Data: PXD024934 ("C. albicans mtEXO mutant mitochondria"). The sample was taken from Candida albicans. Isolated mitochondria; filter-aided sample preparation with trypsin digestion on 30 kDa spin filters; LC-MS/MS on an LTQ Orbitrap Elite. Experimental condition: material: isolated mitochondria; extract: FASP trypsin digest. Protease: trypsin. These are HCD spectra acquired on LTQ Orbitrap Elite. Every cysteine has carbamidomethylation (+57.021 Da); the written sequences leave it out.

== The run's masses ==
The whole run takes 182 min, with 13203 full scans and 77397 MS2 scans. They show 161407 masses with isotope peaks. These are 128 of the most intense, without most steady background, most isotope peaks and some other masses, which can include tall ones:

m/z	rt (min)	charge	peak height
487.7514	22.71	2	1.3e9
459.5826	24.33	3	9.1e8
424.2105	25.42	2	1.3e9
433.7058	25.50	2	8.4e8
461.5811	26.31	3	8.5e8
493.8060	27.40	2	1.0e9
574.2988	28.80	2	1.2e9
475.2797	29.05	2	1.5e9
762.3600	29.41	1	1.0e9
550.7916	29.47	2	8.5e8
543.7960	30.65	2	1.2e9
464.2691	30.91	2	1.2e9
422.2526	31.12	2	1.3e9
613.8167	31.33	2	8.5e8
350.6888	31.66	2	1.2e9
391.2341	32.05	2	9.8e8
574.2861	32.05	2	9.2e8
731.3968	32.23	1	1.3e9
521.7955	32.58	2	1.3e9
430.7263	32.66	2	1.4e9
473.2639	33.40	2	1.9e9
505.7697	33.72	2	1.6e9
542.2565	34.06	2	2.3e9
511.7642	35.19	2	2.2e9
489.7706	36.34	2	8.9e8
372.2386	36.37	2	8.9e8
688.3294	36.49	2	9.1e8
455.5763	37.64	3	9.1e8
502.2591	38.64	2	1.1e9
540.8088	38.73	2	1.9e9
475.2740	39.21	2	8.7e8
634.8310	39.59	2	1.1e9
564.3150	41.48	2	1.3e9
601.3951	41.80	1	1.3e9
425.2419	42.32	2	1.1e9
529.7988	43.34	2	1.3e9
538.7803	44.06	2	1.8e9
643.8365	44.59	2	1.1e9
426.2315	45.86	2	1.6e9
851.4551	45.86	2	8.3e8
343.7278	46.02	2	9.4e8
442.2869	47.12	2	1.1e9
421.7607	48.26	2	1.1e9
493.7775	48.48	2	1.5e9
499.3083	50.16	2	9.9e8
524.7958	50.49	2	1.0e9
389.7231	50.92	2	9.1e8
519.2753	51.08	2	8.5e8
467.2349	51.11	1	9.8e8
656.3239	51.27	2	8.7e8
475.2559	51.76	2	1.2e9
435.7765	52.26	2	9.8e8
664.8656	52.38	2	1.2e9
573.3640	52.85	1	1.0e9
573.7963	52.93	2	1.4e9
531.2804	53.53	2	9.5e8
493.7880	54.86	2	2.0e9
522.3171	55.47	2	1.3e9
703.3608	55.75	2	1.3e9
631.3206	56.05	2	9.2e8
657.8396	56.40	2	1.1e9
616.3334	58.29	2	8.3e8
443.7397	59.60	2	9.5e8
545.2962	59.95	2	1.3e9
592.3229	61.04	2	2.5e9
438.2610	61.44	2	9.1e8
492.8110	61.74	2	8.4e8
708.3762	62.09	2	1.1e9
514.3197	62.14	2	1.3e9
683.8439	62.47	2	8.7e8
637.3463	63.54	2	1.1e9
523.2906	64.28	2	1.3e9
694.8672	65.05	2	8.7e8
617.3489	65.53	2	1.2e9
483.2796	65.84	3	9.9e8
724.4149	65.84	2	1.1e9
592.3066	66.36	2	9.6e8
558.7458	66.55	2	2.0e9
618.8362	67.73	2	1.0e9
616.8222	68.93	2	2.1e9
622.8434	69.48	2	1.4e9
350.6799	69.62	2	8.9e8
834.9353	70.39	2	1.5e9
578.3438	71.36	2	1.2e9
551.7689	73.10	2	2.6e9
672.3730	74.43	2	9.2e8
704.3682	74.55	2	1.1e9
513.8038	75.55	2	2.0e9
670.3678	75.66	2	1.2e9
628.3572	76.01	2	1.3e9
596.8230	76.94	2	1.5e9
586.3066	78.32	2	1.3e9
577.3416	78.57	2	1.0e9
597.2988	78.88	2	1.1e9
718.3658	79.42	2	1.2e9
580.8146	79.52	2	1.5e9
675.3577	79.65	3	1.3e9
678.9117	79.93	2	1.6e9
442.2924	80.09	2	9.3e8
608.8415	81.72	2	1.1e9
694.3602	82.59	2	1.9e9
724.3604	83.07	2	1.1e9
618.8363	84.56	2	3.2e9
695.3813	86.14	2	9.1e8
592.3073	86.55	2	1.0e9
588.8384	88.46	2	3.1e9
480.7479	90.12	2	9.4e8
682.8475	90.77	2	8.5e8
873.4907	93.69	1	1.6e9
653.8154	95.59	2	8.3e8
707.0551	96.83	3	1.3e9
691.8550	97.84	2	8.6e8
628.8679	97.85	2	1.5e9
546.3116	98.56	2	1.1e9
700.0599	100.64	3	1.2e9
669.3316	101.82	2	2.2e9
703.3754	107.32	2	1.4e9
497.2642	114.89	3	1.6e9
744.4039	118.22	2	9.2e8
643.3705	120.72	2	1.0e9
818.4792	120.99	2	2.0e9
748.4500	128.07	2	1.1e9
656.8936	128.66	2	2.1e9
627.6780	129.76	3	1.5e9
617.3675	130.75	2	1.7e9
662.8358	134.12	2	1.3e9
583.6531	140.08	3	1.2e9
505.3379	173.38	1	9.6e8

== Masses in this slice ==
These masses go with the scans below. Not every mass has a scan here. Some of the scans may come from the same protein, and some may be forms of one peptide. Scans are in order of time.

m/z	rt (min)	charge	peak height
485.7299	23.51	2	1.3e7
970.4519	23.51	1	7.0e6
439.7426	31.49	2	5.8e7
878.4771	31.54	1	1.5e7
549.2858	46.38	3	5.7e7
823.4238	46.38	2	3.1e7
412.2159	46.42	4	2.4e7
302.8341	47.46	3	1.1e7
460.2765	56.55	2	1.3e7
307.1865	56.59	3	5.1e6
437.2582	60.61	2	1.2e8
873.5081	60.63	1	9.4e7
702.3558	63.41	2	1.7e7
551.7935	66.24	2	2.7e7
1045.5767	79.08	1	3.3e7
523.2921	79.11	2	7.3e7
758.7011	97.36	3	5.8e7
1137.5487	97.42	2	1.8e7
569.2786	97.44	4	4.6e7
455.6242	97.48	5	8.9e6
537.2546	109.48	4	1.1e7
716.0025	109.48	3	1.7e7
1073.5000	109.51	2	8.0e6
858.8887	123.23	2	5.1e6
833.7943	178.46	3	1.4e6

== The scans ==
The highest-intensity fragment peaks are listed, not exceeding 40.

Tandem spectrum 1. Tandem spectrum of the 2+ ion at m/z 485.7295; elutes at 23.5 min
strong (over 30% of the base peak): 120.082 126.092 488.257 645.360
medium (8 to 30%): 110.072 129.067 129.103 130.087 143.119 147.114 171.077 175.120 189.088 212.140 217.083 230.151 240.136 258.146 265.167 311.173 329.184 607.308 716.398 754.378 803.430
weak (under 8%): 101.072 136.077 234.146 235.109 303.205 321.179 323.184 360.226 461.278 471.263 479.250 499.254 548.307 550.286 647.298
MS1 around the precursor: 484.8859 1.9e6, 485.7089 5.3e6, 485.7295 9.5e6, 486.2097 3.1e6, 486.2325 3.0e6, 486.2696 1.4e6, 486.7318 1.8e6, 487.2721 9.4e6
Best hit: TDFGAGTSSK (near certain, 99%)
Protein: Glycerol-3-phosphate dehydrogenase (GUT2, A0A1D8PMP1)
Interpreted peaks: 120.08 [imm F], 607.31 [y7], 129.10 [y1-H2O], 217.08 [b2], 189.09 [a2], 754.38 [y8], 147.11 [y1], 130.09 [y1-NH3], 479.25 [y5], 321.18 [y3], 550.29 [y6], 234.15 [y2]

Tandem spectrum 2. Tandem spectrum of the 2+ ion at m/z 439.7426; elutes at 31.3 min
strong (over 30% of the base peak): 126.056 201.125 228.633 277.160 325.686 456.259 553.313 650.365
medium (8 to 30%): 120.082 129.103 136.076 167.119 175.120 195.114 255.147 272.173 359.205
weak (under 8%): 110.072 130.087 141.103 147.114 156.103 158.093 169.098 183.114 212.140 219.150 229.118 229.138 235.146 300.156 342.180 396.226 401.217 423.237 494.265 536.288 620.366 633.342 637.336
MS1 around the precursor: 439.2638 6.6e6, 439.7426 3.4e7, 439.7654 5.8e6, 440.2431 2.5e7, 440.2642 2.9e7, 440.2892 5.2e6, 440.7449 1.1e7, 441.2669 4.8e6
Best hit: DIPPPPSR (near certain, 99%)
Protein: Glycerol-3-phosphate dehydrogenase (GUT2, A0A1D8PMP1)
Interpreted peaks: 277.16 [y5(2+)], 553.31 [y5], 456.26 [y4], 201.13 [a2], 325.69 [y6(2+)], 650.37 [y6], 228.63 [y4(2+)], 359.21 [y3], 175.12 [y1], 195.11 [internal-PP], 167.12 [internal-PP-CO], 536.29 [y5-NH3], 633.34 [y6-NH3], 229.12 [b2], 342.18 [y3-NH3], 158.09 [y1-NH3]

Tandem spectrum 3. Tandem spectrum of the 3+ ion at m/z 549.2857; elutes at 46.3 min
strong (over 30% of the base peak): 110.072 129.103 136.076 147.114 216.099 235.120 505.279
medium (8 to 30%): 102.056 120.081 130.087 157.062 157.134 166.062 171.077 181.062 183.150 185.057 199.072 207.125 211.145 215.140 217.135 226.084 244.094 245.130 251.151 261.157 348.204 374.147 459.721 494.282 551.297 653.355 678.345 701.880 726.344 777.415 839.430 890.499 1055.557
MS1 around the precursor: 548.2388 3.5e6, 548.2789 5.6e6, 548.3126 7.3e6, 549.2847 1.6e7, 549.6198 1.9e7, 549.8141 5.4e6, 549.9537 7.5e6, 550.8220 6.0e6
Best hit: NEPHLATSYKPFNK (very likely, 90%)
Protein: Glycerol-3-phosphate dehydrogenase (GUT2, A0A1D8PMP1)
Interpreted peaks: 129.10 [y1-H2O], 505.28 [y4], 216.10 [a2], 147.11 [y1], 110.07 [imm H], 136.08 [imm Y], 102.06 [imm E], 130.09 [y1-NH3], 261.16 [y2], 244.09 [b2], 226.08 [b2-H2O], 120.08 [imm F], 1055.56 [y9], 348.20 [internal-PHL], 653.36 [y11(2+)], 701.88 [y12(2+)]

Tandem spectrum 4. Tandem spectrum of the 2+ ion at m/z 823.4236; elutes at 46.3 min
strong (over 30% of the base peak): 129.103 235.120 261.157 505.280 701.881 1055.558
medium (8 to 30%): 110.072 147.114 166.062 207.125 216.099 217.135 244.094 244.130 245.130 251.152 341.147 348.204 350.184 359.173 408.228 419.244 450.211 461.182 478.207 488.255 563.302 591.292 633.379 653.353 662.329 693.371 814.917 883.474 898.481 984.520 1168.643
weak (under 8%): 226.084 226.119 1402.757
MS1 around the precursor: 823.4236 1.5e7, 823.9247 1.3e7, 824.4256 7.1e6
The same neutral mass as scan 3, in a different charge state and at about the same time. The peaks in common include scan 3's b2, y1, y2, y4, y9, y11(2+) and y12(2+).
Best hit: NEPHLATSYKPFNK (near certain, 99%)
Protein: Glycerol-3-phosphate dehydrogenase (GUT2, A0A1D8PMP1)
Interpreted peaks: 235.12 [internal-PH], 505.28 [y4], 701.88 [y12(2+)], 129.10 [y1-H2O], 1055.56 [y9], 261.16 [y2], 478.21 [b4], 1168.64 [y10], 207.13 [internal-PH-CO], 591.29 [b5], 244.09 [b2], 110.07 [imm H], 216.10 [a2], 984.52 [y8], 348.20 [internal-PHL], 653.35 [y11(2+)], 245.13 [internal-PF], 147.11 [y1], 359.17 [internal-PFN], 662.33 [b6], 217.14 [internal-PF-CO], 693.37 [y12-NH3(2+)], 251.15 [internal-HL], 488.26 [y4-NH3], 244.13 [y2-NH3], 450.21 [a4], 814.92 [p-NH3(2+)], 633.38 [y5], 419.24 [internal-PHLA], 341.15 [b3], 883.47 [y7], 408.23 [y3], 461.18 [b4-NH3], 1402.76 [y12], 226.08 [b2-H2O]

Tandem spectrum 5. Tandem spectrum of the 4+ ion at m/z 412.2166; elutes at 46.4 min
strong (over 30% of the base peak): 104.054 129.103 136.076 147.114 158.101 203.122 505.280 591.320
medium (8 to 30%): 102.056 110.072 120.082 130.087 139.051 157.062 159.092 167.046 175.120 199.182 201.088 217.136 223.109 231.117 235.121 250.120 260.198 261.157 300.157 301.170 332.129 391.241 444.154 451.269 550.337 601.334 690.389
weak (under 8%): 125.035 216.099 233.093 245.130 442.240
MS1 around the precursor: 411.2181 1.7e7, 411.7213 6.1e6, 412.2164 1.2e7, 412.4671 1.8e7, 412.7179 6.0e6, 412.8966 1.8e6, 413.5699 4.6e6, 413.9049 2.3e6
The same neutral mass as scan 3, at another charge and at about the same time. Recurring here: scan 3's y1, y2 and y4.
Best hit: NEPHLATSYKPFNK (very likely, 90%)
Protein: Glycerol-3-phosphate dehydrogenase (GUT2, A0A1D8PMP1)
Interpreted peaks: 129.10 [y1-H2O], 136.08 [imm Y], 505.28 [y4], 147.11 [y1], 110.07 [imm H], 130.09 [y1-NH3], 120.08 [imm F], 261.16 [y2], 102.06 [imm E], 216.10 [a2], 442.24 [y7(2+)]

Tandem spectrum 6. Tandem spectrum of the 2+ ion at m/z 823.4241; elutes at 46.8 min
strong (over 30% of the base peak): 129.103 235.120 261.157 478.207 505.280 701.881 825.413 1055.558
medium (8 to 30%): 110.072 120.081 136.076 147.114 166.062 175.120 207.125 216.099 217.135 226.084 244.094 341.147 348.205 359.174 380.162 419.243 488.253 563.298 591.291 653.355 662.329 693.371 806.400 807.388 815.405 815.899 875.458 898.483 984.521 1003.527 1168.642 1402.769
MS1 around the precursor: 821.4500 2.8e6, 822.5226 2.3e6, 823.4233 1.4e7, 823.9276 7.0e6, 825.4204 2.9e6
The same precursor as scan 4. The peaks in common include that scan's y1, y2, y4, y8, y9, y10, y11(2+) and y12(2+).
Best hit: NEPHLATSYKPFNK (near certain, 99%)
Protein: Glycerol-3-phosphate dehydrogenase (GUT2, A0A1D8PMP1)
Interpreted peaks: 235.12 [internal-PH], 505.28 [y4], 129.10 [y1-H2O], 701.88 [y12(2+)], 1055.56 [y9], 261.16 [y2], 478.21 [b4], 244.09 [b2], 1168.64 [y10], 207.13 [internal-PH-CO], 216.10 [a2], 110.07 [imm H], 591.29 [b5], 984.52 [y8], 348.21 [internal-PHL], 147.11 [y1], 653.36 [y11(2+)], 662.33 [b6], 359.17 [internal-PFN], 563.30 [a5], 341.15 [b3], 120.08 [imm F], 693.37 [y12-NH3(2+)], 419.24 [internal-PHLA], 226.08 [b2-H2O], 488.25 [y4-NH3], 136.08 [imm Y]

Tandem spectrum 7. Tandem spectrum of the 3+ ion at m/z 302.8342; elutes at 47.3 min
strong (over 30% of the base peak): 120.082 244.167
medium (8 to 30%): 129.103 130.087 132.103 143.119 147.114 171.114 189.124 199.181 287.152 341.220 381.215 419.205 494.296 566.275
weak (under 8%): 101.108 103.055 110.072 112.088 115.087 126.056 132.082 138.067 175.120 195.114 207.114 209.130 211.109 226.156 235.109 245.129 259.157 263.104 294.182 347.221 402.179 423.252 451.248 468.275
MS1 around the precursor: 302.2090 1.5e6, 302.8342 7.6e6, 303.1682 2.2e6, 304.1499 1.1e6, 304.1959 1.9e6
Best hit: FRFDPPK (near certain, 98%)
Protein: Cytochrome b-c1 complex catalytic subunit, mitochondrial (CYT1, A0A1D8PHA3)
Interpreted peaks: 120.08 [imm F], 244.17 [y2], 287.15 [b2-NH3], 147.11 [y1], 129.10 [y1-H2O], 171.11 [y3(2+)], 341.22 [y3], 419.21 [internal-RFD], 130.09 [y1-NH3], 566.28 [b4], 226.16 [y2-H2O], 112.09 [imm R-NH3], 423.25 [a3], 451.25 [b3], 263.10 [internal-FD], 101.11 [imm K], 195.11 [internal-PP], 235.11 [internal-FD-CO]

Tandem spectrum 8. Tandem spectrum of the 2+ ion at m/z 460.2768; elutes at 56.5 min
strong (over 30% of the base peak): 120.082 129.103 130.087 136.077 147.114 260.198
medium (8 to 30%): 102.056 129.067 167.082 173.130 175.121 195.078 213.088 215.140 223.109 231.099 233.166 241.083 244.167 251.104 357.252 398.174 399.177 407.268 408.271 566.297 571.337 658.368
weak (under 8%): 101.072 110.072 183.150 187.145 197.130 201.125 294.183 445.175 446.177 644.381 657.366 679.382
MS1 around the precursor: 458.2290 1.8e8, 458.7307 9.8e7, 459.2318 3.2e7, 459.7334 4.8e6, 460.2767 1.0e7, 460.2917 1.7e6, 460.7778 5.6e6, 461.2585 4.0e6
Best hit: FKWTPIK (near certain, 99%)
Protein: Cytochrome b-c1 complex catalytic subunit, mitochondrial (CYT1, A0A1D8PHA3)
Interpreted peaks: 129.10 [y1-H2O], 147.11 [y1], 120.08 [imm F], 130.09 [y1-NH3], 260.20 [y2], 357.25 [y3], 644.38 [y5]

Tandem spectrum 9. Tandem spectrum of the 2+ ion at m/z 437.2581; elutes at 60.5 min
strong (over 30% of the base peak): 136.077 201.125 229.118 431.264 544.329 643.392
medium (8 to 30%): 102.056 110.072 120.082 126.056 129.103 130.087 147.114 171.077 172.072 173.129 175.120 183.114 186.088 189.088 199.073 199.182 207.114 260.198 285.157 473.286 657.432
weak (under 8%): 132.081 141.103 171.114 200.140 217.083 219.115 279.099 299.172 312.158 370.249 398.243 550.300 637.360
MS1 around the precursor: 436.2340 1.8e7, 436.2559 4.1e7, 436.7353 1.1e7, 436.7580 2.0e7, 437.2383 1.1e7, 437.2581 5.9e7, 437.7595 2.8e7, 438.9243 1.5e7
Best hit: ESLIGNLK (very likely, 95%)
Protein: Glycerol-3-phosphate dehydrogenase (GUT2, A0A1D8PMP1)
Interpreted peaks: 431.26 [y4], 147.11 [y1], 285.16 [internal-IGN], 129.10 [y1-H2O], 260.20 [y2], 199.07 [b2-H2O], 130.09 [y1-NH3], 102.06 [a1], 189.09 [a2], 657.43 [y6], 217.08 [b2], 398.24 [internal-LIGN], 312.16 [b3-H2O]

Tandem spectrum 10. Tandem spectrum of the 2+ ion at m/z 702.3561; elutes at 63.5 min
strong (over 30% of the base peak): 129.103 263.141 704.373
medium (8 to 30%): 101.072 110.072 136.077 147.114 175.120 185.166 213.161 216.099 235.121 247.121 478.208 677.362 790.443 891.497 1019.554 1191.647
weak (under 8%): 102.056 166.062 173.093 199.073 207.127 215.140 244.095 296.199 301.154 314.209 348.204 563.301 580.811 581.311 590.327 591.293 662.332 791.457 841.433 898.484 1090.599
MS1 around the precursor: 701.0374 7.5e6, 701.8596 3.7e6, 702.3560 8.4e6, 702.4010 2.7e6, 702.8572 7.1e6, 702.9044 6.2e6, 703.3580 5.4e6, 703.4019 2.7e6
Compared with scan 4, the neutral mass is about 242.13 Da lighter. The peaks in common include scan 4's b2, b4, b5 and b6. Moved by the same mass, divided by the ion's charge: that scan's y4 to 263.14 (y2 here), y12(2+) to 580.81 (y10(2+) here).
Best hit: NEPHLATSYKPF (likely, 75%)
Protein: Glycerol-3-phosphate dehydrogenase (GUT2, A0A1D8PMP1), if the peptide is right
Interpreted peaks: 263.14 [y2], 136.08 [imm Y], 110.07 [imm H], 216.10 [a2], 478.21 [b4], 244.10 [b2], 563.30 [a5], 662.33 [b6], 102.06 [imm E], 581.31 [y10(2+) 13C], 580.81 [y10(2+)], 591.29 [b5], 348.20 [internal-PHL]

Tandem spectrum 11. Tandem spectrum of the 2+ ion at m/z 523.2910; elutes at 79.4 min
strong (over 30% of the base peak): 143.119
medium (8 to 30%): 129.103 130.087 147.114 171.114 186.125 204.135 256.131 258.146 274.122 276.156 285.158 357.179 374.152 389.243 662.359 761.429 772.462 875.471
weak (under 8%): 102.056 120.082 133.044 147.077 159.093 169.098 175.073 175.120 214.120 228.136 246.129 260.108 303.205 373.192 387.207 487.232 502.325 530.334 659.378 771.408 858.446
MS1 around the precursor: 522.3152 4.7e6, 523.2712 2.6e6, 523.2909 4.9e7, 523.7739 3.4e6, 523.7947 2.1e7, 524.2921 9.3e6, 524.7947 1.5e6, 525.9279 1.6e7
Best hit: GLNVCLLEK (near certain, 99%)
Protein: Glycerol-3-phosphate dehydrogenase (GUT2, A0A1D8PMP1)
Interpreted peaks: 143.12 [a2], 171.11 [b2], 662.36 [y5], 186.13 [internal-NV-CO], 875.47 [y7], 147.11 [y1], 129.10 [y1-H2O], 258.15 [y2-H2O], 285.16 [b3], 274.12 [internal-CL], 389.24 [y3], 761.43 [y6], 276.16 [y2], 374.15 [internal-NVC], 130.09 [y1-NH3], 246.13 [internal-CL-CO], 502.33 [y4], 102.06 [imm E], 387.21 [internal-CLL], 133.04 [imm C(cam)], 228.14 [internal-LN], 858.45 [y7-NH3], 214.12 [internal-NV], 260.11 [internal-VC], 373.19 [internal-VCL]

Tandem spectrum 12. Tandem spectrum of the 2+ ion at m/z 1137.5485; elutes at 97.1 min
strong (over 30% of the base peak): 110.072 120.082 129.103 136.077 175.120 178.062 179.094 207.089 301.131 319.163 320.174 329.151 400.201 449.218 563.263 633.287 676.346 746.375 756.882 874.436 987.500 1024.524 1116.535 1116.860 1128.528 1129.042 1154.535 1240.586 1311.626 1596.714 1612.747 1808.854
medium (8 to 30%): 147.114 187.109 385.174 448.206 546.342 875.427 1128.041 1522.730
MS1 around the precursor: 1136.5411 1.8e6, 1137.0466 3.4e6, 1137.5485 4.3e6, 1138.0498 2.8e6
Best hit: DVSTFLNWASEPEHDDRKK (very likely, 90%)
Protein: Cytochrome b-c1 complex catalytic subunit, mitochondrial (CYT1, A0A1D8PHA3)
Interpreted peaks: 120.08 [imm F], 1024.52 [y8], 110.07 [imm H], 1129.04 [p-NH3(2+)], 129.10 [y1-H2O], 1311.63 [y11], 1240.59 [y10], 1128.53 [p-H2O(2+)], 1596.71 [b14-NH3], 385.17 [b4-H2O], 147.11 [y1], 546.34 [y4], 187.11 [a2]

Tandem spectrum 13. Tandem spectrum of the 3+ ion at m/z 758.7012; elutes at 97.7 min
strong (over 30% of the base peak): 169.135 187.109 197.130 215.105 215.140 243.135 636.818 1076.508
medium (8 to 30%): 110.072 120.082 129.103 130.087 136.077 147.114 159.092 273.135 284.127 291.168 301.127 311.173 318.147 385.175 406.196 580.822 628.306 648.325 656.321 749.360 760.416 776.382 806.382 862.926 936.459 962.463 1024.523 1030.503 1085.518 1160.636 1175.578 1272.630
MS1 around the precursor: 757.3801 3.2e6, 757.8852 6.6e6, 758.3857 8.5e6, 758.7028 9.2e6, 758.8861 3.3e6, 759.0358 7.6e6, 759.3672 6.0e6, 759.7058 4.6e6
Best hit: DVSTFLNWASEPEHDDRKK (very likely, 90%)
Protein: Cytochrome b-c1 complex catalytic subunit, mitochondrial (CYT1, A0A1D8PHA3)
Interpreted peaks: 187.11 [a2], 215.11 [b2], 120.08 [imm F], 1024.52 [y8], 147.11 [y1], 129.10 [y1-H2O], 1030.50 [y17(2+)], 806.38 [y13(2+)], 862.93 [y14(2+)], 110.07 [imm H], 749.36 [y12(2+)], 159.09 [imm W], 656.32 [y11(2+)], 284.13 [b3-H2O], 936.46 [y15(2+)], 130.09 [y1-NH3], 385.18 [b4-H2O]

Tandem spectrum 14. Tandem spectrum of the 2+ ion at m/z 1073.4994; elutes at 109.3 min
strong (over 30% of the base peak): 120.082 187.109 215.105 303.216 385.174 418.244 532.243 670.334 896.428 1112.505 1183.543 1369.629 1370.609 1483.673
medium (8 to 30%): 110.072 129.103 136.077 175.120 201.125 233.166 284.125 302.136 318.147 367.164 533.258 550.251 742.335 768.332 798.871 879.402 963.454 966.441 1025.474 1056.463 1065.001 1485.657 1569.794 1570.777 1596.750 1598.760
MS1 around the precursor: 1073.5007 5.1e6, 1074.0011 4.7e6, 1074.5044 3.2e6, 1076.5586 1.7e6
Compared with scan 13, the neutral mass is about 128.10 Da lighter. Shared peaks include scan 13's b2. Moved by the same mass, divided by the ion's charge: scan 13's y8 to 896.43 (y7 here), y13(2+) to 742.34 (y12(2+) here), y14(2+) to 798.87 (y13(2+) here), y17(2+) to 966.44 (y16(2+) here).
Best hit: DVSTFLNWASEPEHDDRK (near certain, 99%)
Protein: Cytochrome b-c1 complex catalytic subunit, mitochondrial (CYT1, A0A1D8PHA3)
Interpreted peaks: 896.43 [y7], 1183.54 [y10], 1112.51 [y9], 215.11 [b2], 385.17 [b4-H2O], 120.08 [imm F], 1483.67 [y12], 187.11 [a2], 1369.63 [y11], 418.24 [y3], 303.22 [y2], 532.24 [b5-H2O], 670.33 [y5], 1596.75 [y13], 1065.00 [p-NH3(2+)], 129.10 [y1-H2O], 1025.47 [y8], 742.34 [y12(2+)], 110.07 [imm H], 550.25 [b5], 966.44 [y16(2+)], 879.40 [y7-NH3], 798.87 [y13(2+)], 284.13 [b3-H2O], 302.14 [b3], 963.45 [b8]

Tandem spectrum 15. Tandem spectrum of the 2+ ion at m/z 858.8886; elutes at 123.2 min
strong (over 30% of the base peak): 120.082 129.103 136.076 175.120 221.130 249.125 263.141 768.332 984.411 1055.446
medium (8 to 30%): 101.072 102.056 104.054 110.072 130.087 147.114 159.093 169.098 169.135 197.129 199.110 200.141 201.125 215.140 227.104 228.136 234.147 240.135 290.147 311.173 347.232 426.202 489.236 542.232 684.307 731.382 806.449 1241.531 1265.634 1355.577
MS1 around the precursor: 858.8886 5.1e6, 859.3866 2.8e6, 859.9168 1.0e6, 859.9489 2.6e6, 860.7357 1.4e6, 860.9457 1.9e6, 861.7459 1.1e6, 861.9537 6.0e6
Best hit: TFLNWASEPEHDDR (near certain, 99%)
Protein: Cytochrome b-c1 complex catalytic subunit, mitochondrial (CYT1, A0A1D8PHA3)
Interpreted peaks: 221.13 [a2], 120.08 [imm F], 768.33 [y6], 249.13 [b2], 1055.45 [y9], 984.41 [y8], 175.12 [y1], 290.15 [y2], 228.14 [internal-LN], 110.07 [imm H], 159.09 [imm W], 227.10 [internal-EP], 200.14 [internal-LN-CO], 1241.53 [y10], 1355.58 [y11], 199.11 [internal-EP-CO], 542.23 [y4], 102.06 [imm E]

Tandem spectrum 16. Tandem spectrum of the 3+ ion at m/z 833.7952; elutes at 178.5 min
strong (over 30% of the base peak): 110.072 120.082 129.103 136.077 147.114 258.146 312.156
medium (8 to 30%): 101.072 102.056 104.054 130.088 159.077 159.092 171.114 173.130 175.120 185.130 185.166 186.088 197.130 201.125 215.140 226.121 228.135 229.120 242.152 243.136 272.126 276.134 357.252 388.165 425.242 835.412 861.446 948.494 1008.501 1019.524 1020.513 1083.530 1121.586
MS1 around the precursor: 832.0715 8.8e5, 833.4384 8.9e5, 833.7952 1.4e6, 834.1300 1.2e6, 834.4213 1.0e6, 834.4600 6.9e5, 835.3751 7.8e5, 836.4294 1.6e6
Best hit: KVPQFDVLVIGGGAVGTGTAVDAATR (toss-up, 60%)
Protein: Glycerol-3-phosphate dehydrogenase (GUT2, A0A1D8PMP1), if the peptide is right
Interpreted peaks: 120.08 [imm F], 1019.52 [y11], 101.07 [imm Q], 175.12 [y1], 861.45 [y9]

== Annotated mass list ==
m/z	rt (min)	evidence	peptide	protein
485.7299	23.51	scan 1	TDFGAGTSSK	GUT2
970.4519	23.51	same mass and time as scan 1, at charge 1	TDFGAGTSSK	GUT2
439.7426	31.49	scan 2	DIPPPPSR	GUT2
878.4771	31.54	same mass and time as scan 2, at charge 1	DIPPPPSR	GUT2
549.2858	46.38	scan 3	NEPHLATSYKPFNK	GUT2
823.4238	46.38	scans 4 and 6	NEPHLATSYKPFNK	GUT2
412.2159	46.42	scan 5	NEPHLATSYKPFNK	GUT2
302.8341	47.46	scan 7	FRFDPPK	CYT1
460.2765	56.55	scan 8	FKWTPIK	CYT1
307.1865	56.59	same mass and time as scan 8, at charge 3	FKWTPIK	CYT1
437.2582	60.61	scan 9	ESLIGNLK	GUT2
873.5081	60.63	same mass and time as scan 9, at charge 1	ESLIGNLK	GUT2
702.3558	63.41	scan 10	NEPHLATSYKPF (uncertain)	GUT2, if the peptide is right
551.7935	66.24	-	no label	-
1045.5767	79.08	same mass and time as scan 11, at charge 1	GLNVCLLEK	GUT2
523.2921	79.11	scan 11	GLNVCLLEK	GUT2
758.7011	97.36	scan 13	DVSTFLNWASEPEHDDRKK	CYT1
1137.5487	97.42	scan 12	DVSTFLNWASEPEHDDRKK	CYT1
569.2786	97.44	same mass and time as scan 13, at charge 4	DVSTFLNWASEPEHDDRKK	CYT1
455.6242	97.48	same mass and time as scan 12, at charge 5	DVSTFLNWASEPEHDDRKK	CYT1
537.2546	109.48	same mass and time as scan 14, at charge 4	DVSTFLNWASEPEHDDRK	CYT1
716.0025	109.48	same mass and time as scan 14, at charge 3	DVSTFLNWASEPEHDDRK	CYT1
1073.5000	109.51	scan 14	DVSTFLNWASEPEHDDRK	CYT1
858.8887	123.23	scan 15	TFLNWASEPEHDDR	CYT1
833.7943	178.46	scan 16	KVPQFDVLVIGGGAVGTGTAVDAATR (uncertain)	GUT2, if the peptide is right

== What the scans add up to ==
- Scans 1, 2, 3, 4, 5, 6, 9 and 11: 5 peptides of Glycerol-3-phosphate dehydrogenase (GUT2, A0A1D8PMP1). These scans cover residues 34-63 and 90-108 of its 650 residues. Scans 10 and 16 may belong here too.
- Scans 7, 8, 12, 13, 14 and 15: 5 peptides of Cytochrome b-c1 complex catalytic subunit, mitochondrial (CYT1, A0A1D8PHA3). These scans cover residues 231-249, 271-277 and 281-287 of its 288 residues.